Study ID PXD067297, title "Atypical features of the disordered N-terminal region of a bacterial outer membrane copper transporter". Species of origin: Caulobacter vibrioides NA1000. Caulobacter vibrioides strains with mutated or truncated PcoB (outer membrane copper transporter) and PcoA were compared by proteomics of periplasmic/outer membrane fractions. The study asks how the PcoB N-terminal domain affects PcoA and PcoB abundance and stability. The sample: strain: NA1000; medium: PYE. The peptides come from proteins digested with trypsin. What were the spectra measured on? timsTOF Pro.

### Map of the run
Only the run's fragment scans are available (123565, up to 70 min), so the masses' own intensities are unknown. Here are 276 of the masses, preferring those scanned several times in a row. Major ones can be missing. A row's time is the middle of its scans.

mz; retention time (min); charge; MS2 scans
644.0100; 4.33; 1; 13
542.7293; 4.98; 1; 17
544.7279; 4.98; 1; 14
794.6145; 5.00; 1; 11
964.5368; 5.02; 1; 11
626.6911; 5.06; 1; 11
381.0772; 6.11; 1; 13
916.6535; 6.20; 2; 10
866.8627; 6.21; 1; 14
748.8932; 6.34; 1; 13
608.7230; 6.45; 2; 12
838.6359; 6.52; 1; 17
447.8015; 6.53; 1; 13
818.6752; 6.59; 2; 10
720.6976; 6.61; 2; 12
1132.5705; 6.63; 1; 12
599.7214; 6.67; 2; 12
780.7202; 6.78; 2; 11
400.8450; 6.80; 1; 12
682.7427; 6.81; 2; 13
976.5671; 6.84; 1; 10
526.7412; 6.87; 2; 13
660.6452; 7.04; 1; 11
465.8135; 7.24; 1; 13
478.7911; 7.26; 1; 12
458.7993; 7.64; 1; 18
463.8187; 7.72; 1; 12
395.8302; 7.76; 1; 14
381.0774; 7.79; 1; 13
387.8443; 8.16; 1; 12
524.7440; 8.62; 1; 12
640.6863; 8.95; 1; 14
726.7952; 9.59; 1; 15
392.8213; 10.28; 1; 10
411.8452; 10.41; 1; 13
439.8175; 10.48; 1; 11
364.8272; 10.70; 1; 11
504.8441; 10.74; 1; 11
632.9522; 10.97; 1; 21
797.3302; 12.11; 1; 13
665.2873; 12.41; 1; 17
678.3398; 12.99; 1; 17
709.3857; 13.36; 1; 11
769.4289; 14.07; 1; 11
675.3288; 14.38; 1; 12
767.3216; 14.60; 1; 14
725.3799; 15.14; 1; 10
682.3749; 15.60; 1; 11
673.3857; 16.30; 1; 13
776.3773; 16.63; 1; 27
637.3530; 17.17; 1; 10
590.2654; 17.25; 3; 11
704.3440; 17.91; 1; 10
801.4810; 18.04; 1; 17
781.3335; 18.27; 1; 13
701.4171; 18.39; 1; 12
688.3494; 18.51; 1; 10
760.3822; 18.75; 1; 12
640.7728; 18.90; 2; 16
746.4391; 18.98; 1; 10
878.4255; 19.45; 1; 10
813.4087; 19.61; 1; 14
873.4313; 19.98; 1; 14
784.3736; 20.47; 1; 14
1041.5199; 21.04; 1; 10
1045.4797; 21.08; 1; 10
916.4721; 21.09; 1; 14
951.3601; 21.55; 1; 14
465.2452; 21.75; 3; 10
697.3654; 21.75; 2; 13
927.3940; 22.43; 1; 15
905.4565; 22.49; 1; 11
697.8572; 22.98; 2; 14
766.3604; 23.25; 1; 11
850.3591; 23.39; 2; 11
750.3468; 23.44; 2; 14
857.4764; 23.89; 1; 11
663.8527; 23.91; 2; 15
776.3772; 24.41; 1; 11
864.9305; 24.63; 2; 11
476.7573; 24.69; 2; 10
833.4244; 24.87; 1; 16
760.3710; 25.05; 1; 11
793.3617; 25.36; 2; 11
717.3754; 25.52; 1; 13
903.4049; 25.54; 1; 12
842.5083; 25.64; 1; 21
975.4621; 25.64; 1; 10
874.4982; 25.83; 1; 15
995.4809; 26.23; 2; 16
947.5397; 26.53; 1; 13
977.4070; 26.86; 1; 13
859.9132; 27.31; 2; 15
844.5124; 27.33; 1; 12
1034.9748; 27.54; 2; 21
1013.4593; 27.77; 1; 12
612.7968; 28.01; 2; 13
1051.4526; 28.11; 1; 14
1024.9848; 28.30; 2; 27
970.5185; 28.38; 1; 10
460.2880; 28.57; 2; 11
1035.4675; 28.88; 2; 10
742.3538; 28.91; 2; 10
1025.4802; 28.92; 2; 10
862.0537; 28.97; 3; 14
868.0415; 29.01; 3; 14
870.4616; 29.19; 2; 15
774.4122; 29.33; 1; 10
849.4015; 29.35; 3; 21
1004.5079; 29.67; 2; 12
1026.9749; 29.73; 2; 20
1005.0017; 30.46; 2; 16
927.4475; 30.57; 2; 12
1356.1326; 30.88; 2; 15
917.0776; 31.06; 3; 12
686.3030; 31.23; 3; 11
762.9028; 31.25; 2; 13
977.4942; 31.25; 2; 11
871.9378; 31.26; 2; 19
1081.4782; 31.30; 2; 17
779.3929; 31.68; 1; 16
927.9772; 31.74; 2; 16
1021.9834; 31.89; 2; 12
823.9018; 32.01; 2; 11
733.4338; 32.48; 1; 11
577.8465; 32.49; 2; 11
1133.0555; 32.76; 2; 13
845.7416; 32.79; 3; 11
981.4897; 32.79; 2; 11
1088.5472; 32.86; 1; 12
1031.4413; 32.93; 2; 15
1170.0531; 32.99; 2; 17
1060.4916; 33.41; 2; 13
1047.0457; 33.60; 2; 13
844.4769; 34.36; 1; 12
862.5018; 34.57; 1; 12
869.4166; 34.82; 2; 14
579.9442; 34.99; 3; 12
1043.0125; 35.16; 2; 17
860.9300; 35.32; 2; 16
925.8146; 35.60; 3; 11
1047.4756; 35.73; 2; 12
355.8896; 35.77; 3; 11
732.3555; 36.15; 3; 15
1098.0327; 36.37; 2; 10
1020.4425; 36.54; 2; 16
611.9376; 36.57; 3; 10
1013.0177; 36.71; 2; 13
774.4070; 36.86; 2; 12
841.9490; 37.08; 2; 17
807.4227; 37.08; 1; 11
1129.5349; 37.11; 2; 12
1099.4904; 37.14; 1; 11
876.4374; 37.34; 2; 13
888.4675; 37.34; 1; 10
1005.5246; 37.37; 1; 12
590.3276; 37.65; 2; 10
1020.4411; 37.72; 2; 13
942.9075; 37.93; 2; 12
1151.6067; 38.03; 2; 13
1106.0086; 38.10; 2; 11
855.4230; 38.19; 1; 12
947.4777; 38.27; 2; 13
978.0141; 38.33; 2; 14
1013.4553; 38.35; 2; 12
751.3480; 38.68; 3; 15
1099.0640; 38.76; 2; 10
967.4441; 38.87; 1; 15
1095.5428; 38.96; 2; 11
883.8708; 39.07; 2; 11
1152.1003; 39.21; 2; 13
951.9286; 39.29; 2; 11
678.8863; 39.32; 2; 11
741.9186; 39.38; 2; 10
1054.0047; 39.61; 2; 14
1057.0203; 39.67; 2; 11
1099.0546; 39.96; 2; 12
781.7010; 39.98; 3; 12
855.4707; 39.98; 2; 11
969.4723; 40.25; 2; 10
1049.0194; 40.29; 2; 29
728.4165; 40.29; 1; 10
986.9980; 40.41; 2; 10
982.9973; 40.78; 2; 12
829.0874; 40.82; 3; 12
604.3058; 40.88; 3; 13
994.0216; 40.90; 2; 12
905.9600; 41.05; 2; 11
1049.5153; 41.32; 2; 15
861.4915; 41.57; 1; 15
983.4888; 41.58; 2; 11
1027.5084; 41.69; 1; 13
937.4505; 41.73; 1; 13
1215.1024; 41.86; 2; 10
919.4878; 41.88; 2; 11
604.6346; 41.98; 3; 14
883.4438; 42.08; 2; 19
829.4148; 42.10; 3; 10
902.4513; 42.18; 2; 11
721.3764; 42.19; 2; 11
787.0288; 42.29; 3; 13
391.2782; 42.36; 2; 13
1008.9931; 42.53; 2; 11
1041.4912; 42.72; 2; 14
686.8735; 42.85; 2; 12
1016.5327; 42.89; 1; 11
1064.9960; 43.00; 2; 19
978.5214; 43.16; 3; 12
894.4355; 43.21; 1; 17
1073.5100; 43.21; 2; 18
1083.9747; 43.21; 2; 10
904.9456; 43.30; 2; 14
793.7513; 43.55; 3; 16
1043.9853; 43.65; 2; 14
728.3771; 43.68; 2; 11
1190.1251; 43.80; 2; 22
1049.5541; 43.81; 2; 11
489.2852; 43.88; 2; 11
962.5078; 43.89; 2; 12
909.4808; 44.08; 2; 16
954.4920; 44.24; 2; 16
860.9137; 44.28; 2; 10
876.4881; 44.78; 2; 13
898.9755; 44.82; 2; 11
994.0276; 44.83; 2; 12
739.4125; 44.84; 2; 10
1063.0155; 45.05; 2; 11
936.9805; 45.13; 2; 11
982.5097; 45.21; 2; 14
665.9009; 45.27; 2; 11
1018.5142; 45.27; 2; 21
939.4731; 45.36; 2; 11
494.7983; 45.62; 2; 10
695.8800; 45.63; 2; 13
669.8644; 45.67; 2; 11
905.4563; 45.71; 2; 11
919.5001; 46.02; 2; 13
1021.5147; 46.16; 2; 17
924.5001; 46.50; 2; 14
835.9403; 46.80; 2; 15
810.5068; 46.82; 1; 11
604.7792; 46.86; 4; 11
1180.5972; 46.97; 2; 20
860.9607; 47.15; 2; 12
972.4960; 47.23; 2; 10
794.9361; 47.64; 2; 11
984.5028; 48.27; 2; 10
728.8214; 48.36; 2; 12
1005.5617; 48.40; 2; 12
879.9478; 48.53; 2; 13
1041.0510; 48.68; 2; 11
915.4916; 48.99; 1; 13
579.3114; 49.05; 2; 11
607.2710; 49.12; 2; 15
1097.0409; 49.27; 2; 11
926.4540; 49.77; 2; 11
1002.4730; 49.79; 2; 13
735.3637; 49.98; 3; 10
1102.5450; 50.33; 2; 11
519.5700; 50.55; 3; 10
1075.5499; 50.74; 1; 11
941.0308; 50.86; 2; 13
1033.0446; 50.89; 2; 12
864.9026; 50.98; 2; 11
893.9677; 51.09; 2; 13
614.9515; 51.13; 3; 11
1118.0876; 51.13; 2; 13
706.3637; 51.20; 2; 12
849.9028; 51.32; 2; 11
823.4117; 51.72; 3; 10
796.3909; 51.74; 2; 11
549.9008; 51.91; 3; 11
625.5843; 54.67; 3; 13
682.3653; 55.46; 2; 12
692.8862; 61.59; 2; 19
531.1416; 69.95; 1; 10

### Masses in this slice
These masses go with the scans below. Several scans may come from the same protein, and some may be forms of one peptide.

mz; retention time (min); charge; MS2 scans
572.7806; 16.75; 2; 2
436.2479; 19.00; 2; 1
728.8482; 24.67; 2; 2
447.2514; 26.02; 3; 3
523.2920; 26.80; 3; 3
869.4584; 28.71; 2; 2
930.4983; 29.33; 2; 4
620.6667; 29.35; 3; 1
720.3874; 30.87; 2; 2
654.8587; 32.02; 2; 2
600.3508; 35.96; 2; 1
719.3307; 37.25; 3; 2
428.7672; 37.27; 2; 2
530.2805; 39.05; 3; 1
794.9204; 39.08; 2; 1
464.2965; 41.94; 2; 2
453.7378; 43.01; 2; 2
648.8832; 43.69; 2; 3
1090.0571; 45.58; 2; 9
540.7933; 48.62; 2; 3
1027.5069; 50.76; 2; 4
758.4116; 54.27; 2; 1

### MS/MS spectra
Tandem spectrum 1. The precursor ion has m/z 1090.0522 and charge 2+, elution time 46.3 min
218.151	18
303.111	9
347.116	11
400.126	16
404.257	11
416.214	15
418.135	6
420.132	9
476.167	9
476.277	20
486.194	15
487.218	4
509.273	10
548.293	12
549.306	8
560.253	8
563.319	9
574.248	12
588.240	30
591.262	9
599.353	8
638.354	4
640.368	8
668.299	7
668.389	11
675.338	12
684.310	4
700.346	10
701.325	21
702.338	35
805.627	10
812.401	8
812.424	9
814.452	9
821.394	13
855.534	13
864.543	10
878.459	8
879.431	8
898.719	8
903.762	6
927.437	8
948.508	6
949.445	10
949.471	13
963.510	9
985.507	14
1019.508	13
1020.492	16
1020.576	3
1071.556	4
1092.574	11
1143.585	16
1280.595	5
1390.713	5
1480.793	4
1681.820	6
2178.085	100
Interpretation: unknown

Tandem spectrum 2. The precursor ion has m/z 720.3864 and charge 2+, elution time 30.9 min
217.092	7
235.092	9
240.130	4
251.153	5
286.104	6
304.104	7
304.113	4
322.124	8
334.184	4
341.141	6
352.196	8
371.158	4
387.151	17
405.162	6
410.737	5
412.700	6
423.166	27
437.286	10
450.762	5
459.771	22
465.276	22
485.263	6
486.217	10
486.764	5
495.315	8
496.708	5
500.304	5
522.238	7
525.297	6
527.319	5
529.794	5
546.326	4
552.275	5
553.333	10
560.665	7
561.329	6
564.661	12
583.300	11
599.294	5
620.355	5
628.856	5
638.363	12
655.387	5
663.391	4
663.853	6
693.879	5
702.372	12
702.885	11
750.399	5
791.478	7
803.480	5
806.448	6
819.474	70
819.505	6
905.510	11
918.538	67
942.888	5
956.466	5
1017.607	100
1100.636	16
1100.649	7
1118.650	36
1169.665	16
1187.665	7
Interpretation: ITHLPTGVVVTSSE
Certainty: 0.99
Annotation:
217.092	7	n/a
235.092	9	y2
240.130	4	n/a
251.153	5	n/a
286.104	6	n/a
304.104	7	n/a
304.113	4	y3-18
322.124	8	y3
334.184	4	b3-18
341.141	6	n/a
352.196	8	b3
371.158	4	n/a
387.151	17	n/a
405.162	6	y4-18
410.737	5	n/a
412.700	6	n/a
423.166	27	y4
437.286	10	a4
450.762	5	b9-18^2+
459.771	22	b9^2+
465.276	22	b4
485.263	6	n/a
486.217	10	n/a
486.764	5	n/a
495.315	8	n/a
496.708	5	n/a
500.304	5	b10-18^2+
522.238	7	y5
525.297	6	n/a
527.319	5	n/a
529.794	5	n/a
546.326	4	n/a
552.275	5	n/a
553.333	10	int PTGVVV
560.665	7	n/a
561.329	6	n/a
564.661	12	n/a
583.300	11	n/a
599.294	5	n/a
620.355	5	n/a
628.856	5	n/a
638.363	12	n/a
655.387	5	n/a
663.391	4	b6
663.853	6	y13^2+
693.879	5	n/a
702.372	12	y7-18
702.885	11	n/a
750.399	5	n/a
791.478	7	a8
803.480	5	n/a
806.448	6	n/a
819.474	70	b8
819.505	6	n/a
905.510	11	n/a
918.538	67	b9
942.888	5	n/a
956.466	5	n/a
1017.607	100	b10
1100.636	16	n/a
1100.649	7	b11-18
1118.650	36	b11
1169.665	16	n/a
1187.665	7	b12-18

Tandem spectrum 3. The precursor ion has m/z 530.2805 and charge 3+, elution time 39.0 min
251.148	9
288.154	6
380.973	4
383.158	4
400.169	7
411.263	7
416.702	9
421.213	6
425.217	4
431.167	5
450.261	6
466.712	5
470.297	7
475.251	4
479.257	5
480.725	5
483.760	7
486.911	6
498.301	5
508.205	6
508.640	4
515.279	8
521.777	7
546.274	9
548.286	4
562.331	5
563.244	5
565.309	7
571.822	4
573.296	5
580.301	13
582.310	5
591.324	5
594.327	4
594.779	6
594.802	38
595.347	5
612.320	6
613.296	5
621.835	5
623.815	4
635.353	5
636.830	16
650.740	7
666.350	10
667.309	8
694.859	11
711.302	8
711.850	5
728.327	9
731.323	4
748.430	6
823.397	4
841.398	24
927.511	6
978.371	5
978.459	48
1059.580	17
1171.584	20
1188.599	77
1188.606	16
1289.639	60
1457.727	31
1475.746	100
Interpretation: ISVTPLHIDLTHNE
Certainty: 0.99
Annotation:
251.148	9	int LH
288.154	6	int SVT
380.973	4	n/a
383.158	4	n/a
400.169	7	n/a
411.263	7	n/a
416.702	9	n/a
421.213	6	y7^2+
425.217	4	n/a
431.167	5	n/a
450.261	6	n/a
466.712	5	n/a
470.297	7	a5
475.251	4	n/a
479.257	5	int LHID
480.725	5	y8-18^2+
483.760	7	n/a
486.911	6	n/a
498.301	5	b5
508.205	6	n/a
508.640	4	n/a
515.279	8	n/a
521.777	7	n/a
546.274	9	y9^2+
548.286	4	n/a
562.331	5	n/a
563.244	5	n/a
565.309	7	n/a
571.822	4	n/a
573.296	5	n/a
580.301	13	n/a
582.310	5	n/a
591.324	5	n/a
594.327	4	n/a
594.779	6	n/a
594.802	38	y10^2+
595.347	5	n/a
612.320	6	n/a
613.296	5	y5
621.835	5	n/a
623.815	4	n/a
635.353	5	n/a
636.830	16	n/a
650.740	7	n/a
666.350	10	n/a
667.309	8	n/a
694.859	11	y12^2+
711.302	8	y6-17
711.850	5	n/a
728.327	9	y6
731.323	4	n/a
748.430	6	b7
823.397	4	y7-18
841.398	24	y7
927.511	6	n/a
978.371	5	n/a
978.459	48	y8
1059.580	17	n/a
1171.584	20	y10-17
1188.599	77	y10
1188.606	16	n/a
1289.639	60	y11
1457.727	31	y13-18
1475.746	100	y13

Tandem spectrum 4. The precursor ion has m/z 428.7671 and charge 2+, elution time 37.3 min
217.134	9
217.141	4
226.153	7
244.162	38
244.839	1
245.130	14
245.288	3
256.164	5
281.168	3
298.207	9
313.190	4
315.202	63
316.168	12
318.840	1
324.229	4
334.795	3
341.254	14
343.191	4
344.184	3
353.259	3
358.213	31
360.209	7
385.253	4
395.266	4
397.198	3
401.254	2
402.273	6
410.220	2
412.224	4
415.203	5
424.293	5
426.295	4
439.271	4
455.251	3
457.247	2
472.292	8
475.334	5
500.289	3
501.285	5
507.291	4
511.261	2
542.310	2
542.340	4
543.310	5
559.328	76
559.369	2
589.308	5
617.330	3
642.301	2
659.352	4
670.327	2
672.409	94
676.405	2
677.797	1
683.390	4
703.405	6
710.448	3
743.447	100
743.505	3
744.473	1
Interpretation: LALMLAPK
Certainty: 0.95
Annotation:
217.134	9	int LM-28
217.141	4	n/a
226.153	7	y2-18
244.162	38	y2
244.839	1	n/a
245.130	14	int LM
245.288	3	n/a
256.164	5	n/a
281.168	3	n/a
298.207	9	b3
313.190	4	n/a
315.202	63	y3
316.168	12	int ALM
318.840	1	n/a
324.229	4	n/a
334.795	3	n/a
341.254	14	n/a
343.191	4	n/a
344.184	3	n/a
353.259	3	n/a
358.213	31	int LML
360.209	7	n/a
385.253	4	n/a
395.266	4	n/a
397.198	3	n/a
401.254	2	n/a
402.273	6	n/a
410.220	2	n/a
412.224	4	n/a
415.203	5	n/a
424.293	5	n/a
426.295	4	n/a
439.271	4	n/a
455.251	3	n/a
457.247	2	n/a
472.292	8	n/a
475.334	5	n/a
500.289	3	n/a
501.285	5	n/a
507.291	4	n/a
511.261	2	n/a
542.310	2	y5-17
542.340	4	b5
543.310	5	n/a
559.328	76	y5
559.369	2	n/a
589.308	5	n/a
617.330	3	n/a
642.301	2	n/a
659.352	4	n/a
670.327	2	n/a
672.409	94	y6
676.405	2	n/a
677.797	1	n/a
683.390	4	n/a
703.405	6	n/a
710.448	3	n/a
743.447	100	y7
743.505	3	n/a
744.473	1	n/a

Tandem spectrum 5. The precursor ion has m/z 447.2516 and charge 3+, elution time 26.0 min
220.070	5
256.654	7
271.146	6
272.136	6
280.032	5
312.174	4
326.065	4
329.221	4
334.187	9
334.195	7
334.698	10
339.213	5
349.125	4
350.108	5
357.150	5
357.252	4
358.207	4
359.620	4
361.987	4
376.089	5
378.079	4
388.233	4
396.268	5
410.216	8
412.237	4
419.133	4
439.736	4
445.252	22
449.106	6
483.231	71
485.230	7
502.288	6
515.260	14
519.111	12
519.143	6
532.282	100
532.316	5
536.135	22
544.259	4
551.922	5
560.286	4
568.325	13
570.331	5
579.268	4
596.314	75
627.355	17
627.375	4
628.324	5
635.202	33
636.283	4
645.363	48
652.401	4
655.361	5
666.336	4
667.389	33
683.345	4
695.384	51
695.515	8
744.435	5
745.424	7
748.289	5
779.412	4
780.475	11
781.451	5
Interpretation: GGRPDLVLSGVNR
Certainty: 0.99
Annotation:
220.070	5	n/a
256.654	7	n/a
271.146	6	b3
272.136	6	y2-17
280.032	5	n/a
312.174	4	n/a
326.065	4	n/a
329.221	4	n/a
334.187	9	n/a
334.195	7	n/a
334.698	10	n/a
339.213	5	n/a
349.125	4	n/a
350.108	5	n/a
357.150	5	n/a
357.252	4	n/a
358.207	4	n/a
359.620	4	n/a
361.987	4	n/a
376.089	5	n/a
378.079	4	n/a
388.233	4	y3
396.268	5	n/a
410.216	8	n/a
412.237	4	n/a
419.133	4	n/a
439.736	4	b9-17^2+
445.252	22	y4
449.106	6	n/a
483.231	71	b5
485.230	7	n/a
502.288	6	n/a
515.260	14	y5-17
519.111	12	n/a
519.143	6	n/a
532.282	100	y5
532.316	5	n/a
536.135	22	n/a
544.259	4	n/a
551.922	5	n/a
560.286	4	n/a
568.325	13	n/a
570.331	5	n/a
579.268	4	n/a
596.314	75	b6
627.355	17	y6-18
627.375	4	n/a
628.324	5	n/a
635.202	33	n/a
636.283	4	n/a
645.363	48	y6
652.401	4	n/a
655.361	5	n/a
666.336	4	n/a
667.389	33	a7
683.345	4	n/a
695.384	51	b7
695.515	8	n/a
744.435	5	y7
745.424	7	n/a
748.289	5	n/a
779.412	4	n/a
780.475	11	n/a
781.451	5	n/a

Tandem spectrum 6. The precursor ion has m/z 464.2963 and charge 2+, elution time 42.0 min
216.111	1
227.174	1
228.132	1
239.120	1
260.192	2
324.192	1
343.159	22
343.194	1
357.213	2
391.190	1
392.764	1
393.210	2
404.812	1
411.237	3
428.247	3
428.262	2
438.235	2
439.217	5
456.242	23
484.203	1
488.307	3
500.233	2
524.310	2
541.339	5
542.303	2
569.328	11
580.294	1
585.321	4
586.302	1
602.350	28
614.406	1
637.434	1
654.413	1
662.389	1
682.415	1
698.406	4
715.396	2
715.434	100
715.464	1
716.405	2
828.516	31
Interpretation: VLINDLLK
Certainty: 0.99
Annotation:
216.111	1	n/a
227.174	1	int LI
228.132	1	int IN
239.120	1	n/a
260.192	2	n/a
324.192	1	n/a
343.159	22	int IND
343.194	1	n/a
357.213	2	n/a
391.190	1	n/a
392.764	1	n/a
393.210	2	n/a
404.812	1	n/a
411.237	3	n/a
428.247	3	n/a
428.262	2	n/a
438.235	2	n/a
439.217	5	n/a
456.242	23	int LIND
484.203	1	n/a
488.307	3	y4
500.233	2	n/a
524.310	2	n/a
541.339	5	n/a
542.303	2	n/a
569.328	11	n/a
580.294	1	n/a
585.321	4	y5-17
586.302	1	n/a
602.350	28	y5
614.406	1	n/a
637.434	1	n/a
654.413	1	n/a
662.389	1	n/a
682.415	1	n/a
698.406	4	y6-17
715.396	2	n/a
715.434	100	y6
715.464	1	n/a
716.405	2	n/a
828.516	31	y7

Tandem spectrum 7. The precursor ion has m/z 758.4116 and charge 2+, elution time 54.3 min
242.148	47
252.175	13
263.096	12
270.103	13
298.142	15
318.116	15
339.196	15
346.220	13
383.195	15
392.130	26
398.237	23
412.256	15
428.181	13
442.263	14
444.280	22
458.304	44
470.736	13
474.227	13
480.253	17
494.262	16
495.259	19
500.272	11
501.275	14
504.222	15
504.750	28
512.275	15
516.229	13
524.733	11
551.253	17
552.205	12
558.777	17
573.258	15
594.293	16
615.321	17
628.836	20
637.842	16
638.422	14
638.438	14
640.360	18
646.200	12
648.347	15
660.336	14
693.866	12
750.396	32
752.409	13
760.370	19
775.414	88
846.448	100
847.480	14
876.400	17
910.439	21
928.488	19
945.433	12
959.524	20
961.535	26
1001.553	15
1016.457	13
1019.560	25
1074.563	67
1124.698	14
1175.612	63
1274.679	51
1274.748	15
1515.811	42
Interpretation: LQVTDIADAMILGR
Certainty: 0.99
Annotation:
242.148	47	b2
252.175	13	n/a
263.096	12	n/a
270.103	13	n/a
298.142	15	n/a
318.116	15	n/a
339.196	15	n/a
346.220	13	n/a
383.195	15	n/a
392.130	26	n/a
398.237	23	n/a
412.256	15	n/a
428.181	13	n/a
442.263	14	b4
444.280	22	n/a
458.304	44	y4
470.736	13	n/a
474.227	13	n/a
480.253	17	n/a
494.262	16	n/a
495.259	19	n/a
500.272	11	n/a
501.275	14	n/a
504.222	15	n/a
504.750	28	n/a
512.275	15	n/a
516.229	13	n/a
524.733	11	n/a
551.253	17	n/a
552.205	12	n/a
558.777	17	n/a
573.258	15	n/a
594.293	16	n/a
615.321	17	n/a
628.836	20	y12-18^2+
637.842	16	y12^2+
638.422	14	n/a
638.438	14	n/a
640.360	18	n/a
646.200	12	n/a
648.347	15	n/a
660.336	14	n/a
693.866	12	n/a
750.396	32	n/a
752.409	13	n/a
760.370	19	n/a
775.414	88	y7
846.448	100	y8
847.480	14	n/a
876.400	17	n/a
910.439	21	b9-17
928.488	19	n/a
945.433	12	n/a
959.524	20	y9
961.535	26	n/a
1001.553	15	n/a
1016.457	13	n/a
1019.560	25	n/a
1074.563	67	y10
1124.698	14	n/a
1175.612	63	y11
1274.679	51	y12
1274.748	15	n/a
1515.811	42	parent

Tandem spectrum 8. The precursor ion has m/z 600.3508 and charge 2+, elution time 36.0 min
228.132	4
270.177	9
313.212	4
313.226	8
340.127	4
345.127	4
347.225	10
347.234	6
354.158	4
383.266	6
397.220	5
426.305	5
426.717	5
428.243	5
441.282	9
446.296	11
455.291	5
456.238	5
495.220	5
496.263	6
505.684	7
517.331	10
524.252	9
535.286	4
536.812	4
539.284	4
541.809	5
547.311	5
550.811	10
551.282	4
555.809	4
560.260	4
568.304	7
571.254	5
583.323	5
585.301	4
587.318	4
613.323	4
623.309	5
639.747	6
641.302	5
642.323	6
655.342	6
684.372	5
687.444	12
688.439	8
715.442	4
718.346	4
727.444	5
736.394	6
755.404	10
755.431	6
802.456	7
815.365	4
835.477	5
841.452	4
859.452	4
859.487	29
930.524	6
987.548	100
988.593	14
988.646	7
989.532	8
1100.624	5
Interpretation: VIGAGDGLAVLSK
Certainty: 0.99
Annotation:
228.132	4	n/a
270.177	9	b3
313.212	4	n/a
313.226	8	n/a
340.127	4	n/a
345.127	4	n/a
347.225	10	y3
347.234	6	n/a
354.158	4	n/a
383.266	6	n/a
397.220	5	n/a
426.305	5	n/a
426.717	5	n/a
428.243	5	n/a
441.282	9	n/a
446.296	11	y4
455.291	5	n/a
456.238	5	n/a
495.220	5	n/a
496.263	6	n/a
505.684	7	n/a
517.331	10	y5
524.252	9	n/a
535.286	4	n/a
536.812	4	n/a
539.284	4	n/a
541.809	5	y12-18^2+
547.311	5	n/a
550.811	10	y12^2+
551.282	4	n/a
555.809	4	n/a
560.260	4	n/a
568.304	7	n/a
571.254	5	n/a
583.323	5	n/a
585.301	4	n/a
587.318	4	n/a
613.323	4	n/a
623.309	5	n/a
639.747	6	n/a
641.302	5	n/a
642.323	6	n/a
655.342	6	n/a
684.372	5	n/a
687.444	12	y7
688.439	8	n/a
715.442	4	n/a
718.346	4	n/a
727.444	5	n/a
736.394	6	b9-18
755.404	10	n/a
755.431	6	n/a
802.456	7	y8
815.365	4	n/a
835.477	5	b10-18
841.452	4	n/a
859.452	4	n/a
859.487	29	y9
930.524	6	y10
987.548	100	y11
988.593	14	n/a
988.646	7	n/a
989.532	8	n/a
1100.624	5	y12

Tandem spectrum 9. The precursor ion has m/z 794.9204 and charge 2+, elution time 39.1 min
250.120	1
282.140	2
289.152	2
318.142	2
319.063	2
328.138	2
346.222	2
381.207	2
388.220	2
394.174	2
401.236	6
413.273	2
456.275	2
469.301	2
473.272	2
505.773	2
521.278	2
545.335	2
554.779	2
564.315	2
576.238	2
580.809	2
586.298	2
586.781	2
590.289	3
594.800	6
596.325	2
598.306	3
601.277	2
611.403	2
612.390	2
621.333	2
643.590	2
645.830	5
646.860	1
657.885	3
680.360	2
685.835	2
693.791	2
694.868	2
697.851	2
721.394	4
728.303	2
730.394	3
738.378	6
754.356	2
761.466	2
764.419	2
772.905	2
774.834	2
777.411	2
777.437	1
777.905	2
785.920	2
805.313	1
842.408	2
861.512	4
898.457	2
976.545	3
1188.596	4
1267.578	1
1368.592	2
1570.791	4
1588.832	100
The same neutral mass as scan 3, in a different charge state and at about the same time. The peaks in common include scan 3's y10, y10^2+ and y12^2+.
Interpretation: ISVTPLHIDLTHNE
Certainty: 0.70
Annotation:
250.120	1	n/a
282.140	2	n/a
289.152	2	n/a
318.142	2	n/a
319.063	2	n/a
328.138	2	n/a
346.222	2	n/a
381.207	2	n/a
388.220	2	n/a
394.174	2	n/a
401.236	6	b4
413.273	2	n/a
456.275	2	n/a
469.301	2	n/a
473.272	2	n/a
505.773	2	n/a
521.278	2	n/a
545.335	2	n/a
554.779	2	n/a
564.315	2	n/a
576.238	2	n/a
580.809	2	n/a
586.298	2	y10-17^2+
586.781	2	n/a
590.289	3	n/a
594.800	6	y10^2+
596.325	2	n/a
598.306	3	n/a
601.277	2	n/a
611.403	2	n/a
612.390	2	n/a
621.333	2	n/a
643.590	2	n/a
645.830	5	n/a
646.860	1	n/a
657.885	3	n/a
680.360	2	n/a
685.835	2	n/a
693.791	2	n/a
694.868	2	y12^2+
697.851	2	n/a
721.394	4	b13^2+
728.303	2	n/a
730.394	3	n/a
738.378	6	y13^2+
754.356	2	n/a
761.466	2	n/a
764.419	2	n/a
772.905	2	n/a
774.834	2	n/a
777.411	2	n/a
777.437	1	n/a
777.905	2	n/a
785.920	2	parent-18^2+
805.313	1	n/a
842.408	2	n/a
861.512	4	b8
898.457	2	n/a
976.545	3	b9
1188.596	4	y10
1267.578	1	n/a
1368.592	2	n/a
1570.791	4	n/a
1588.832	100	parent

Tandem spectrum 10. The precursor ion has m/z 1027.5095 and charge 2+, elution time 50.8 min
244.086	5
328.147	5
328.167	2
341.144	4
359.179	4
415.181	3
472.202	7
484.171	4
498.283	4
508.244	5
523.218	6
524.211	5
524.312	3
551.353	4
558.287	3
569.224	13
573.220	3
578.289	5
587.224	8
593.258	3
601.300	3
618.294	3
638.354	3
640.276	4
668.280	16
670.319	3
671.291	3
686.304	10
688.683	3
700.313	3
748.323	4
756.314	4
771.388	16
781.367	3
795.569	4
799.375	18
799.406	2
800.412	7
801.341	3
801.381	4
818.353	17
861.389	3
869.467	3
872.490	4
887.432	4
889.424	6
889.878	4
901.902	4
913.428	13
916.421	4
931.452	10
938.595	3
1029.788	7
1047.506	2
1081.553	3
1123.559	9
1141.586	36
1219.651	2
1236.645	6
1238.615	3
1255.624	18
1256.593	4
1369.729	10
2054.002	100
Interpretation: GDALDDVINPLIAEDQAER
Certainty: 0.90
Annotation:
244.086	5	n/a
328.147	5	n/a
328.167	2	n/a
341.144	4	n/a
359.179	4	n/a
415.181	3	int DALD
472.202	7	b5
484.171	4	n/a
498.283	4	n/a
508.244	5	n/a
523.218	6	n/a
524.211	5	n/a
524.312	3	n/a
551.353	4	n/a
558.287	3	n/a
569.224	13	b6-18
573.220	3	n/a
578.289	5	n/a
587.224	8	b6
593.258	3	n/a
601.300	3	n/a
618.294	3	y5
638.354	3	n/a
640.276	4	n/a
668.280	16	b7-18
670.319	3	n/a
671.291	3	n/a
686.304	10	b7
688.683	3	n/a
700.313	3	n/a
748.323	4	n/a
756.314	4	n/a
771.388	16	a8
781.367	3	b8-18
795.569	4	n/a
799.375	18	b8
799.406	2	n/a
800.412	7	n/a
801.341	3	y7-17
801.381	4	n/a
818.353	17	y7
861.389	3	n/a
869.467	3	n/a
872.490	4	n/a
887.432	4	n/a
889.424	6	n/a
889.878	4	n/a
901.902	4	n/a
913.428	13	b9
916.421	4	n/a
931.452	10	y8
938.595	3	n/a
1029.788	7	n/a
1047.506	2	n/a
1081.553	3	n/a
1123.559	9	b11
1141.586	36	y10
1219.651	2	n/a
1236.645	6	b12
1238.615	3	y11-17
1255.624	18	y11
1256.593	4	n/a
1369.729	10	n/a
2054.002	100	parent

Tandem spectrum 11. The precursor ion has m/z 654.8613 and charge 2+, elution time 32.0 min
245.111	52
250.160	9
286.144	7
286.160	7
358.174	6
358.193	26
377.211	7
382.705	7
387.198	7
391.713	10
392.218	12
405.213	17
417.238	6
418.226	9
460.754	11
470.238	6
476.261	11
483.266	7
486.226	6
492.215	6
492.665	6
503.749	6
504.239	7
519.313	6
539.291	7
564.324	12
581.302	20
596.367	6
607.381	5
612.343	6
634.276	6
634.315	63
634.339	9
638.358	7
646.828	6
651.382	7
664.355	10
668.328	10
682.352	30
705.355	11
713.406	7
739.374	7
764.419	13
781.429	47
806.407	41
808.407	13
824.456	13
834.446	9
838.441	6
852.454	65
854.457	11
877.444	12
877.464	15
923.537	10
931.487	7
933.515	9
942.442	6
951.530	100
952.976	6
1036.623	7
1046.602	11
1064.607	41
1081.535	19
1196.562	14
Interpretation: IHTSAATVAVLPE
Certainty: 0.99
Annotation:
245.111	52	y2
250.160	9	n/a
286.144	7	n/a
286.160	7	n/a
358.174	6	n/a
358.193	26	y3
377.211	7	n/a
382.705	7	n/a
387.198	7	n/a
391.713	10	n/a
392.218	12	n/a
405.213	17	n/a
417.238	6	n/a
418.226	9	n/a
460.754	11	n/a
470.238	6	n/a
476.261	11	b10^2+
483.266	7	n/a
486.226	6	n/a
492.215	6	n/a
492.665	6	n/a
503.749	6	n/a
504.239	7	n/a
519.313	6	n/a
539.291	7	n/a
564.324	12	n/a
581.302	20	b6
596.367	6	n/a
607.381	5	n/a
612.343	6	n/a
634.276	6	n/a
634.315	63	n/a
634.339	9	n/a
638.358	7	n/a
646.828	6	n/a
651.382	7	n/a
664.355	10	n/a
668.328	10	n/a
682.352	30	b7
705.355	11	n/a
713.406	7	n/a
739.374	7	n/a
764.419	13	n/a
781.429	47	b8
806.407	41	n/a
808.407	13	n/a
824.456	13	a9
834.446	9	b9-18
838.441	6	n/a
852.454	65	b9
854.457	11	n/a
877.444	12	n/a
877.464	15	n/a
923.537	10	n/a
931.487	7	n/a
933.515	9	b10-18
942.442	6	n/a
951.530	100	b10
952.976	6	n/a
1036.623	7	n/a
1046.602	11	b11-18
1064.607	41	b11
1081.535	19	n/a
1196.562	14	n/a

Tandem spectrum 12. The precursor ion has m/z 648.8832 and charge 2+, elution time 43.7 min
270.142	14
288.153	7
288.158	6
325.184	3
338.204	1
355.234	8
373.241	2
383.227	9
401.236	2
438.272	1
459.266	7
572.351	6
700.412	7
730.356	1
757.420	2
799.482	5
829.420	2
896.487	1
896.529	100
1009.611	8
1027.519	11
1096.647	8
Interpretation: MRLPRAAGGLVR
Certainty: 0.90
Annotation:
270.142	14	b2-18
288.153	7	b2
288.158	6	n/a
325.184	3	n/a
338.204	1	n/a
355.234	8	n/a
373.241	2	a3
383.227	9	b3-18
401.236	2	b3
438.272	1	n/a
459.266	7	n/a
572.351	6	y6
700.412	7	n/a
730.356	1	n/a
757.420	2	n/a
799.482	5	y8
829.420	2	n/a
896.487	1	n/a
896.529	100	y9
1009.611	8	y10
1027.519	11	n/a
1096.647	8	n/a

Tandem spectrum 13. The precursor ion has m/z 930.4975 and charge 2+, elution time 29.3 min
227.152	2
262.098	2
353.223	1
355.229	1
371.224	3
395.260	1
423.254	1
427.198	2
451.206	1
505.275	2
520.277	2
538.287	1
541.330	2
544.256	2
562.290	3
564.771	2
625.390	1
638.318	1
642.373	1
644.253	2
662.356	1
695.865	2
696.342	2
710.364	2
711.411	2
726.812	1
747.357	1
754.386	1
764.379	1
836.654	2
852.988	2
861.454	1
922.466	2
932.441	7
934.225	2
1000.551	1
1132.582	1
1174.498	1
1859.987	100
Interpretation: GVTLVATSNRPPEDLYK
Certainty: 0.90
Annotation:
227.152	2	n/a
262.098	2	n/a
353.223	1	b4-18
355.229	1	n/a
371.224	3	b4
395.260	1	n/a
423.254	1	y3
427.198	2	n/a
451.206	1	n/a
505.275	2	n/a
520.277	2	y4-18
538.287	1	y4
541.330	2	b6
544.256	2	n/a
562.290	3	n/a
564.771	2	n/a
625.390	1	n/a
638.318	1	n/a
642.373	1	b7
644.253	2	n/a
662.356	1	n/a
695.865	2	y12^2+
696.342	2	n/a
710.364	2	b14-18^2+
711.411	2	b8-18
726.812	1	n/a
747.357	1	y6-17
754.386	1	n/a
764.379	1	y6
836.654	2	n/a
852.988	2	n/a
861.454	1	n/a
922.466	2	n/a
932.441	7	n/a
934.225	2	n/a
1000.551	1	n/a
1132.582	1	n/a
1174.498	1	n/a
1859.987	100	n/a

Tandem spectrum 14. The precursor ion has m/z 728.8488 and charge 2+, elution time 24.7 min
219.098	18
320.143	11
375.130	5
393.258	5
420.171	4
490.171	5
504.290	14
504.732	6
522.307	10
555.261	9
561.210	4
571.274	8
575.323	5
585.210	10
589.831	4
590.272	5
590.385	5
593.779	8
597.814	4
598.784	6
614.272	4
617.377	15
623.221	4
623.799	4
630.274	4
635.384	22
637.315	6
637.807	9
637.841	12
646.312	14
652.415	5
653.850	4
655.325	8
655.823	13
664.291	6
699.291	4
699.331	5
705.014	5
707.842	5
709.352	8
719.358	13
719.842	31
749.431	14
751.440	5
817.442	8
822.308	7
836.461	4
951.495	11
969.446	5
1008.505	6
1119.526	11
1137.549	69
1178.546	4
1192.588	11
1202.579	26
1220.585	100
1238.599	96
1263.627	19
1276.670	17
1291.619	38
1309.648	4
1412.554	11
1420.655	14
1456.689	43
Interpretation: IGHLTINSDGETAE
Certainty: 0.99
Annotation:
219.098	18	y2
320.143	11	y3
375.130	5	n/a
393.258	5	n/a
420.171	4	n/a
490.171	5	n/a
504.290	14	b5-18
504.732	6	n/a
522.307	10	b5
555.261	9	n/a
561.210	4	n/a
571.274	8	n/a
575.323	5	n/a
585.210	10	n/a
589.831	4	n/a
590.272	5	n/a
590.385	5	n/a
593.779	8	n/a
597.814	4	n/a
598.784	6	n/a
614.272	4	n/a
617.377	15	b6-18
623.221	4	n/a
623.799	4	n/a
630.274	4	n/a
635.384	22	b6
637.315	6	n/a
637.807	9	n/a
637.841	12	n/a
646.312	14	b13-18^2+
652.415	5	n/a
653.850	4	n/a
655.325	8	b13^2+
655.823	13	n/a
664.291	6	n/a
699.291	4	n/a
699.331	5	n/a
705.014	5	n/a
707.842	5	n/a
709.352	8	n/a
719.358	13	n/a
719.842	31	parent-18^2+
749.431	14	b7
751.440	5	n/a
817.442	8	n/a
822.308	7	y8
836.461	4	b8
951.495	11	b9
969.446	5	n/a
1008.505	6	b10
1119.526	11	b11-18
1137.549	69	b11
1178.546	4	n/a
1192.588	11	n/a
1202.579	26	n/a
1220.585	100	b12-18
1238.599	96	b12
1263.627	19	n/a
1276.670	17	n/a
1291.619	38	b13-18
1309.648	4	b13
1412.554	11	n/a
1420.655	14	n/a
1456.689	43	parent

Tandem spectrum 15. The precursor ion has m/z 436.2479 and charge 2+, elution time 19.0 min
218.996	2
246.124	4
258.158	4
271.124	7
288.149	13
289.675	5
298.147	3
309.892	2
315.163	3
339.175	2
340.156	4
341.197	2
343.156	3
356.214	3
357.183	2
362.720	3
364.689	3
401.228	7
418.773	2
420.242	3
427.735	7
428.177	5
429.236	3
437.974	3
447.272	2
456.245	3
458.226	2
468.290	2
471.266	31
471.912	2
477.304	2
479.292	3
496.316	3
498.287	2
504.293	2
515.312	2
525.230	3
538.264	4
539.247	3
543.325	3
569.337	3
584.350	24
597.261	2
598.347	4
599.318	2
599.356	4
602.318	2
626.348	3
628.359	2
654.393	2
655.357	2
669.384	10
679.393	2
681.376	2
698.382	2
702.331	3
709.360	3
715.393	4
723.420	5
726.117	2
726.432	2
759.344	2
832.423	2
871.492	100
Interpretation: MRLPQAR
Certainty: 0.90
Annotation:
218.996	2	n/a
246.124	4	n/a
258.158	4	n/a
271.124	7	b2-17
288.149	13	b2
289.675	5	n/a
298.147	3	n/a
309.892	2	n/a
315.163	3	n/a
339.175	2	n/a
340.156	4	n/a
341.197	2	n/a
343.156	3	n/a
356.214	3	n/a
357.183	2	y3-17
362.720	3	n/a
364.689	3	n/a
401.228	7	b3
418.773	2	n/a
420.242	3	n/a
427.735	7	parent-17^2+
428.177	5	n/a
429.236	3	n/a
437.974	3	n/a
447.272	2	n/a
456.245	3	n/a
458.226	2	n/a
468.290	2	n/a
471.266	31	y4
471.912	2	n/a
477.304	2	n/a
479.292	3	n/a
496.316	3	n/a
498.287	2	b4
504.293	2	n/a
515.312	2	n/a
525.230	3	n/a
538.264	4	n/a
539.247	3	n/a
543.325	3	n/a
569.337	3	n/a
584.350	24	y5
597.261	2	n/a
598.347	4	a5
599.318	2	n/a
599.356	4	n/a
602.318	2	n/a
626.348	3	b5
628.359	2	n/a
654.393	2	n/a
655.357	2	n/a
669.384	10	n/a
679.393	2	n/a
681.376	2	n/a
698.382	2	n/a
702.331	3	n/a
709.360	3	n/a
715.393	4	n/a
723.420	5	y6-17
726.117	2	n/a
726.432	2	n/a
759.344	2	n/a
832.423	2	n/a
871.492	100	parent

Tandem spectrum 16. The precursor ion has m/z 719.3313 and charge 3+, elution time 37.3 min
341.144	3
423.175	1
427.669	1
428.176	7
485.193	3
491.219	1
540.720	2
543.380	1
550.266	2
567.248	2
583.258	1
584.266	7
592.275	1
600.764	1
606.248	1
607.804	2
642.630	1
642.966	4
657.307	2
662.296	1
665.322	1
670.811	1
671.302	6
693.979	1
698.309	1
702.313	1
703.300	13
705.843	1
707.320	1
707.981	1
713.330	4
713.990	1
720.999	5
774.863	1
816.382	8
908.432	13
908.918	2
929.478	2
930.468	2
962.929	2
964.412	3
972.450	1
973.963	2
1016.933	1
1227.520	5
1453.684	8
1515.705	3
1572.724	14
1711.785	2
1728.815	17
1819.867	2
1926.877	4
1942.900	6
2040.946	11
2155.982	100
Interpretation: DPQSGVGGMNHFLLPDSGDGR
Certainty: 0.99
Annotation:
341.144	3	b3
423.175	1	n/a
427.669	1	n/a
428.176	7	b4
485.193	3	b5
491.219	1	y5
540.720	2	b11^2+
543.380	1	n/a
550.266	2	n/a
567.248	2	b6-17
583.258	1	n/a
584.266	7	b6
592.275	1	n/a
600.764	1	n/a
606.248	1	y6
607.804	2	n/a
642.630	1	n/a
642.966	4	n/a
657.307	2	n/a
662.296	1	b13-17^2+
665.322	1	n/a
670.811	1	b13^2+
671.302	6	n/a
693.979	1	n/a
698.309	1	b8
702.313	1	n/a
703.300	13	y7
705.843	1	n/a
707.320	1	n/a
707.981	1	n/a
713.330	4	parent-18^3+
713.990	1	n/a
720.999	5	n/a
774.863	1	n/a
816.382	8	y8
908.432	13	y18^2+
908.918	2	n/a
929.478	2	y9
930.468	2	n/a
962.929	2	b19^2+
964.412	3	n/a
972.450	1	y19^2+
973.963	2	n/a
1016.933	1	n/a
1227.520	5	b12
1453.684	8	b14
1515.705	3	y14
1572.724	14	y15
1711.785	2	y17-17
1728.815	17	y17
1819.867	2	n/a
1926.877	4	y19-17
1942.900	6	n/a
2040.946	11	y20
2155.982	100	parent

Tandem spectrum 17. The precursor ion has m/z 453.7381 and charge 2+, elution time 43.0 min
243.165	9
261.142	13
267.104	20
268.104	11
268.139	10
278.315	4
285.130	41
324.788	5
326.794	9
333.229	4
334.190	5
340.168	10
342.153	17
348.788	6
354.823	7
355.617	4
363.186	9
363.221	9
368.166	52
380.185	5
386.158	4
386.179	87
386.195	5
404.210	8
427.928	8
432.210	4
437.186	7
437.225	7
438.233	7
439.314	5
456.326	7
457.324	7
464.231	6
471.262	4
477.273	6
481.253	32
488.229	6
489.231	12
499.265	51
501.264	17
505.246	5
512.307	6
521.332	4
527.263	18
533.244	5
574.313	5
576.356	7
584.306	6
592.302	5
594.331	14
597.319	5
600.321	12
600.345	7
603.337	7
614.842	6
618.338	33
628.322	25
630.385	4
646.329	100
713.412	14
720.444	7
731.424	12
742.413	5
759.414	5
Interpretation: FHTLFLE
Certainty: 0.95
Annotation:
243.165	9	n/a
261.142	13	y2
267.104	20	n/a
268.104	11	n/a
268.139	10	n/a
278.315	4	n/a
285.130	41	b2
324.788	5	n/a
326.794	9	n/a
333.229	4	n/a
334.190	5	n/a
340.168	10	n/a
342.153	17	n/a
348.788	6	n/a
354.823	7	n/a
355.617	4	n/a
363.186	9	n/a
363.221	9	n/a
368.166	52	b3-18
380.185	5	n/a
386.158	4	n/a
386.179	87	b3
386.195	5	n/a
404.210	8	n/a
427.928	8	n/a
432.210	4	n/a
437.186	7	n/a
437.225	7	n/a
438.233	7	n/a
439.314	5	n/a
456.326	7	n/a
457.324	7	n/a
464.231	6	n/a
471.262	4	n/a
477.273	6	n/a
481.253	32	b4-18
488.229	6	n/a
489.231	12	n/a
499.265	51	b4
501.264	17	n/a
505.246	5	n/a
512.307	6	n/a
521.332	4	n/a
527.263	18	n/a
533.244	5	n/a
574.313	5	n/a
576.356	7	n/a
584.306	6	n/a
592.302	5	n/a
594.331	14	n/a
597.319	5	n/a
600.321	12	n/a
600.345	7	n/a
603.337	7	n/a
614.842	6	n/a
618.338	33	a5
628.322	25	b5-18
630.385	4	n/a
646.329	100	b5
713.412	14	n/a
720.444	7	n/a
731.424	12	n/a
742.413	5	n/a
759.414	5	b6

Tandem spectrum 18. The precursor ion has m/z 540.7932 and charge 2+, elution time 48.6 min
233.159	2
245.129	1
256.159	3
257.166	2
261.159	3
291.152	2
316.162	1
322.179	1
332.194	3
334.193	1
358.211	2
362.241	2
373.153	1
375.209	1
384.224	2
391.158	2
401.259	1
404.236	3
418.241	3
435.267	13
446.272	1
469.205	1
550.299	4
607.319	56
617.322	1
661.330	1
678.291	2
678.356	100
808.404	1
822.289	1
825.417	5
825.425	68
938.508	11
Interpretation: AALFAGDLFR
Certainty: 0.99
Annotation:
233.159	2	n/a
245.129	1	n/a
256.159	3	n/a
257.166	2	n/a
261.159	3	int LF
291.152	2	n/a
316.162	1	n/a
322.179	1	n/a
332.194	3	int ALF
334.193	1	n/a
358.211	2	n/a
362.241	2	n/a
373.153	1	n/a
375.209	1	n/a
384.224	2	n/a
391.158	2	int FAGD
401.259	1	n/a
404.236	3	n/a
418.241	3	y3-17
435.267	13	y3
446.272	1	n/a
469.205	1	n/a
550.299	4	y4
607.319	56	y5
617.322	1	n/a
661.330	1	y6-17
678.291	2	n/a
678.356	100	y6
808.404	1	y7-17
822.289	1	n/a
825.417	5	n/a
825.425	68	y7
938.508	11	y8

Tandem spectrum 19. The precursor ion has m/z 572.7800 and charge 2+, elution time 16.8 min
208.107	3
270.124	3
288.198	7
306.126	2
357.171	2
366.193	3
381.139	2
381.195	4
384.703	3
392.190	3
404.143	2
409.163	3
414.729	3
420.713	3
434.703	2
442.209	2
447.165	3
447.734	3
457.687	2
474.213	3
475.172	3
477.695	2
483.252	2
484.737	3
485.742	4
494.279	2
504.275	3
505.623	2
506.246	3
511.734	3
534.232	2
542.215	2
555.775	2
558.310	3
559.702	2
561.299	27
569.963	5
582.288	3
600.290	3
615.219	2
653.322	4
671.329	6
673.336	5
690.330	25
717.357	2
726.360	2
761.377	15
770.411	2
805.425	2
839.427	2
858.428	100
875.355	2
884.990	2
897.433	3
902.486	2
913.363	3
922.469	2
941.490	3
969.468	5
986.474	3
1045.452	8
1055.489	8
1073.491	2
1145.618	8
Interpretation: ASQPAEGTDLR
Certainty: 0.99
Annotation:
208.107	3	n/a
270.124	3	n/a
288.198	7	y2
306.126	2	n/a
357.171	2	n/a
366.193	3	n/a
381.139	2	n/a
381.195	4	y7^2+
384.703	3	n/a
392.190	3	n/a
404.143	2	n/a
409.163	3	n/a
414.729	3	n/a
420.713	3	y8-18^2+
434.703	2	n/a
442.209	2	n/a
447.165	3	n/a
447.734	3	n/a
457.687	2	n/a
474.213	3	n/a
475.172	3	n/a
477.695	2	n/a
483.252	2	n/a
484.737	3	y9-18^2+
485.742	4	n/a
494.279	2	n/a
504.275	3	y4
505.623	2	n/a
506.246	3	n/a
511.734	3	n/a
534.232	2	n/a
542.215	2	n/a
555.775	2	n/a
558.310	3	n/a
559.702	2	n/a
561.299	27	y5
569.963	5	n/a
582.288	3	n/a
600.290	3	n/a
615.219	2	n/a
653.322	4	n/a
671.329	6	n/a
673.336	5	n/a
690.330	25	y6
717.357	2	n/a
726.360	2	n/a
761.377	15	y7
770.411	2	n/a
805.425	2	n/a
839.427	2	n/a
858.428	100	y8
875.355	2	n/a
884.990	2	n/a
897.433	3	n/a
902.486	2	n/a
913.363	3	n/a
922.469	2	n/a
941.490	3	n/a
969.468	5	y9-17
986.474	3	y9
1045.452	8	n/a
1055.489	8	y10-18
1073.491	2	n/a
1145.618	8	n/a

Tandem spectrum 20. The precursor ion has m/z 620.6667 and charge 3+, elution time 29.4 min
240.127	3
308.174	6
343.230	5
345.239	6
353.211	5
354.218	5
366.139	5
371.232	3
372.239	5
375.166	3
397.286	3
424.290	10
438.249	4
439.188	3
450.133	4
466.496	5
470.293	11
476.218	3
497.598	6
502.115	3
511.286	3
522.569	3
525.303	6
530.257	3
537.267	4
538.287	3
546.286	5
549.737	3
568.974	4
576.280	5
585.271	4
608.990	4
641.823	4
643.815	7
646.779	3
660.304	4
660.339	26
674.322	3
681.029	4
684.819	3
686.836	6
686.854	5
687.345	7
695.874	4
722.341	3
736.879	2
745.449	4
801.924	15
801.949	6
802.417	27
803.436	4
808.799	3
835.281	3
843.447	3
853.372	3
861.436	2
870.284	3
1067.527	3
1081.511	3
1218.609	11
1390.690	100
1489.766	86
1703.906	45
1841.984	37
Interpretation: GVTLVATSNRPPEDLYK
Certainty: 0.99
Annotation:
240.127	3	n/a
308.174	6	n/a
343.230	5	n/a
345.239	6	n/a
353.211	5	n/a
354.218	5	n/a
366.139	5	n/a
371.232	3	b4
372.239	5	n/a
375.166	3	n/a
397.286	3	n/a
424.290	10	n/a
438.249	4	n/a
439.188	3	n/a
450.133	4	n/a
466.496	5	n/a
470.293	11	b5
476.218	3	n/a
497.598	6	n/a
502.115	3	n/a
511.286	3	n/a
522.569	3	n/a
525.303	6	n/a
530.257	3	n/a
537.267	4	n/a
538.287	3	y4
546.286	5	n/a
549.737	3	n/a
568.974	4	n/a
576.280	5	n/a
585.271	4	n/a
608.990	4	n/a
641.823	4	n/a
643.815	7	n/a
646.779	3	n/a
660.304	4	n/a
660.339	26	y11^2+
674.322	3	n/a
681.029	4	n/a
684.819	3	n/a
686.836	6	n/a
686.854	5	y12-18^2+
687.345	7	y12-17^2+
695.874	4	n/a
722.341	3	n/a
736.879	2	y13-17^2+
745.449	4	n/a
801.924	15	y14^2+
801.949	6	n/a
802.417	27	n/a
803.436	4	n/a
808.799	3	n/a
835.281	3	n/a
843.447	3	b9
853.372	3	n/a
861.436	2	y7
870.284	3	n/a
1067.527	3	n/a
1081.511	3	n/a
1218.609	11	y10
1390.690	100	y12
1489.766	86	y13
1703.906	45	y15
1841.984	37	n/a

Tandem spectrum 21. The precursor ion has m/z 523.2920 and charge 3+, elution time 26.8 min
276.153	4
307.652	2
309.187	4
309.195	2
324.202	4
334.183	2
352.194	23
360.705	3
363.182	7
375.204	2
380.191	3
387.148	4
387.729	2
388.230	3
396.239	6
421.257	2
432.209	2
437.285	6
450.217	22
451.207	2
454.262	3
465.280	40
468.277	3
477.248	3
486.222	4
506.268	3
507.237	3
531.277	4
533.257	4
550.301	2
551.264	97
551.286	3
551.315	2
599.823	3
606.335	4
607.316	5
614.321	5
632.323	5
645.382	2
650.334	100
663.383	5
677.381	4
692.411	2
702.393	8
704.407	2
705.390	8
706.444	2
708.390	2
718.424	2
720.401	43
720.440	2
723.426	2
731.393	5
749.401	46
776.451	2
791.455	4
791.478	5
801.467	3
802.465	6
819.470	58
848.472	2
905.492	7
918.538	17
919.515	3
Compared with scan 2, the neutral mass is about 128.10 Da heavier. Shared peaks include that scan's b3, b4, b6, b8 and b9. Shifted by that mass: that scan's y2 to 363.182 (y3 here), y3 to 450.217 (y4 here), y4 to 551.264 (y5 here), y5 to 650.334 (y6 here).
Interpretation: ITHLPTGVVVTSSEK
Certainty: 0.99
Annotation:
276.153	4	y2
307.652	2	n/a
309.187	4	n/a
309.195	2	n/a
324.202	4	a3
334.183	2	b3-18
352.194	23	b3
360.705	3	b7^2+
363.182	7	y3
375.204	2	y7^2+
380.191	3	n/a
387.148	4	n/a
387.729	2	n/a
388.230	3	n/a
396.239	6	n/a
421.257	2	n/a
432.209	2	y4-18
437.285	6	a4
450.217	22	y4
451.207	2	n/a
454.262	3	int PTGVV
465.280	40	b4
468.277	3	n/a
477.248	3	n/a
486.222	4	n/a
506.268	3	n/a
507.237	3	n/a
531.277	4	n/a
533.257	4	y5-18
550.301	2	n/a
551.264	97	y5
551.286	3	n/a
551.315	2	n/a
599.823	3	n/a
606.335	4	n/a
607.316	5	n/a
614.321	5	n/a
632.323	5	y6-18
645.382	2	n/a
650.334	100	y6
663.383	5	b6
677.381	4	n/a
692.411	2	a7
702.393	8	b7-18
704.407	2	n/a
705.390	8	n/a
706.444	2	n/a
708.390	2	n/a
718.424	2	n/a
720.401	43	b7
720.440	2	n/a
723.426	2	n/a
731.393	5	y7-18
749.401	46	y7
776.451	2	n/a
791.455	4	n/a
791.478	5	a8
801.467	3	b8-18
802.465	6	n/a
819.470	58	b8
848.472	2	y8
905.492	7	y9
918.538	17	b9
919.515	3	n/a

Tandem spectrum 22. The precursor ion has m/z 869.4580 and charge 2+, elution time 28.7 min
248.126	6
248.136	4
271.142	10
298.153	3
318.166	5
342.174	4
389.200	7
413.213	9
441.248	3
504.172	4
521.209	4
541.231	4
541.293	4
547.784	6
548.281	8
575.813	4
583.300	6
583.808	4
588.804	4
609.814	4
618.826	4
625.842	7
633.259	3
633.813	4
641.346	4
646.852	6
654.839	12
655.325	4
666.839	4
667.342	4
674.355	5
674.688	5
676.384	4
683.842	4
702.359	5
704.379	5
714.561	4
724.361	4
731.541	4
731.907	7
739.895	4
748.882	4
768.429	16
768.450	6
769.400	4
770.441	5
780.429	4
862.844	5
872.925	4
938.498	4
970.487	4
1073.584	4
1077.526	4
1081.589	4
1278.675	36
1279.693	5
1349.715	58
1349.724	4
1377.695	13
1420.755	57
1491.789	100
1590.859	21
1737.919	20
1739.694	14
Interpretation: LAQGEIRPDVAQAAAVE
Certainty: 0.90
Annotation:
248.126	6	n/a
248.136	4	n/a
271.142	10	n/a
298.153	3	n/a
318.166	5	y3
342.174	4	int AQAA
389.200	7	y4
413.213	9	n/a
441.248	3	n/a
504.172	4	n/a
521.209	4	n/a
541.231	4	n/a
541.293	4	n/a
547.784	6	n/a
548.281	8	n/a
575.813	4	b11^2+
583.300	6	n/a
583.808	4	n/a
588.804	4	n/a
609.814	4	n/a
618.826	4	n/a
625.842	7	n/a
633.259	3	n/a
633.813	4	n/a
641.346	4	n/a
646.852	6	n/a
654.839	12	n/a
655.325	4	n/a
666.839	4	n/a
667.342	4	n/a
674.355	5	n/a
674.688	5	n/a
676.384	4	n/a
683.842	4	n/a
702.359	5	b14-17^2+
704.379	5	n/a
714.561	4	n/a
724.361	4	n/a
731.541	4	n/a
731.907	7	n/a
739.895	4	n/a
748.882	4	n/a
768.429	16	b7
768.450	6	n/a
769.400	4	n/a
770.441	5	n/a
780.429	4	n/a
862.844	5	n/a
872.925	4	n/a
938.498	4	n/a
970.487	4	y10
1073.584	4	n/a
1077.526	4	n/a
1081.589	4	n/a
1278.675	36	b12
1279.693	5	n/a
1349.715	58	b13
1349.724	4	n/a
1377.695	13	n/a
1420.755	57	b14
1491.789	100	b15
1590.859	21	b16
1737.919	20	parent
1739.694	14	n/a

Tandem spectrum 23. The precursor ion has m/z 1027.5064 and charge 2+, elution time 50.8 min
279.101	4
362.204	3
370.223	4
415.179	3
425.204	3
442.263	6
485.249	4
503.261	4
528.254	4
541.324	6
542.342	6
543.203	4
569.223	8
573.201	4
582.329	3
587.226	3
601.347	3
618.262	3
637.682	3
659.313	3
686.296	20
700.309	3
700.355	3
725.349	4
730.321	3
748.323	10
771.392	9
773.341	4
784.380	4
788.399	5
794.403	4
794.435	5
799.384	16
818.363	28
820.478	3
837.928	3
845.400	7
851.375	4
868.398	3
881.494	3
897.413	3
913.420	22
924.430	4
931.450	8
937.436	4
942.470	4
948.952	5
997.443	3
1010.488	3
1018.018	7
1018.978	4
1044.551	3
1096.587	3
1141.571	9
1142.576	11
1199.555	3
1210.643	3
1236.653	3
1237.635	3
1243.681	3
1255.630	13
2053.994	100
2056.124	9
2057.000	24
Same precursor as scan 10 and at about the same time. The peaks in common include that scan's b7, b8, b9, b12, y7, y8, y10 and y11.
Interpretation: GDALDDVINPLIAEDQAER
Certainty: 0.90
Annotation:
279.101	4	n/a
362.204	3	n/a
370.223	4	n/a
415.179	3	n/a
425.204	3	n/a
442.263	6	n/a
485.249	4	y4-18
503.261	4	y4
528.254	4	n/a
541.324	6	n/a
542.342	6	n/a
543.203	4	n/a
569.223	8	b6-18
573.201	4	n/a
582.329	3	n/a
587.226	3	b6
601.347	3	n/a
618.262	3	n/a
637.682	3	n/a
659.313	3	n/a
686.296	20	b7
700.309	3	n/a
700.355	3	n/a
725.349	4	n/a
730.321	3	n/a
748.323	10	n/a
771.392	9	a8
773.341	4	n/a
784.380	4	n/a
788.399	5	n/a
794.403	4	n/a
794.435	5	n/a
799.384	16	b8
818.363	28	y7
820.478	3	n/a
837.928	3	n/a
845.400	7	n/a
851.375	4	n/a
868.398	3	n/a
881.494	3	n/a
897.413	3	n/a
913.420	22	b9
924.430	4	n/a
931.450	8	y8
937.436	4	n/a
942.470	4	n/a
948.952	5	n/a
997.443	3	n/a
1010.488	3	b10
1018.018	7	n/a
1018.978	4	parent-17^2+
1044.551	3	y9
1096.587	3	n/a
1141.571	9	y10
1142.576	11	y10 iso1
1199.555	3	n/a
1210.643	3	n/a
1236.653	3	b12
1237.635	3	y11-18
1243.681	3	n/a
1255.630	13	y11
2053.994	100	n/a
2056.124	9	n/a
2057.000	24	n/a

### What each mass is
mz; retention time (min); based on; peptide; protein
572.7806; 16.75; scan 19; ASQPAEGTDLR; surE
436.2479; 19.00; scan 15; MRLPQAR; prfA
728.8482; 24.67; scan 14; IGHLTINSDGETAE; Exported protein (A0A0H3C6U0)
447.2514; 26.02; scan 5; GGRPDLVLSGVNR; surE
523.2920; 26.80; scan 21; ITHLPTGVVVTSSEK; prfA
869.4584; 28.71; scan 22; LAQGEIRPDVAQAAAVE; zapE
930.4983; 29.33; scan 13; GVTLVATSNRPPEDLYK; zapE
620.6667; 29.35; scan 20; GVTLVATSNRPPEDLYK; zapE
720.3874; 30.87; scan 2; ITHLPTGVVVTSSE; prfA
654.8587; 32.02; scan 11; IHTSAATVAVLPE; prfA
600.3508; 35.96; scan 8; VIGAGDGLAVLSK; Potassium channel protein (A0A0H3CA15)
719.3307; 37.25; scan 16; DPQSGVGGMNHFLLPDSGDGR; cheD
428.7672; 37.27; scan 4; LALMLAPK; prfA
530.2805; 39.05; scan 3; ISVTPLHIDLTHNE; surE
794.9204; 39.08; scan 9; ISVTPLHIDLTHNE (uncertain); surE, if the peptide is right
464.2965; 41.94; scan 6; VLINDLLK; cheD
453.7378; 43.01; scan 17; FHTLFLE; zapE
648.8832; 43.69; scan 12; MRLPRAAGGLVR; zapE
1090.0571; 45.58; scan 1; unknown; -
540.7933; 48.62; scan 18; AALFAGDLFR; prfA
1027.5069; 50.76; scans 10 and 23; GDALDDVINPLIAEDQAER; prfA
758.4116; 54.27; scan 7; LQVTDIADAMILGR; zapE

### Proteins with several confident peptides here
- Scans 2, 4, 10, 11, 15, 18, 21 and 23: 7 peptides of Peptide chain release factor 1 (prfA, Q9A9V5). These scans cover residues 1-7, 92-99, 120-129, 192-204, 241-255 and 329-347 of its 356 residues.
- Scans 3, 5 and 19: 3 peptides of 5'-nucleotidase SurE (surE, B8GX52). These scans cover residues 82-94, 214-224 and 231-244 of its 263 residues. Scan 9 may belong here too.
- Scans 6 and 16: 2 peptides of Probable chemoreceptor glutamine deamidase CheD (cheD, B8GZ98). These scans cover residues 46-66 and 81-88 of its 187 residues.
- Scans 7, 12, 13, 17, 20 and 22: 5 peptides of Cell division protein ZapE (zapE, A0A0H3CC45). These scans cover residues 13-29, 144-157, 166-182, 260-271 and 294-300 of its 372 residues.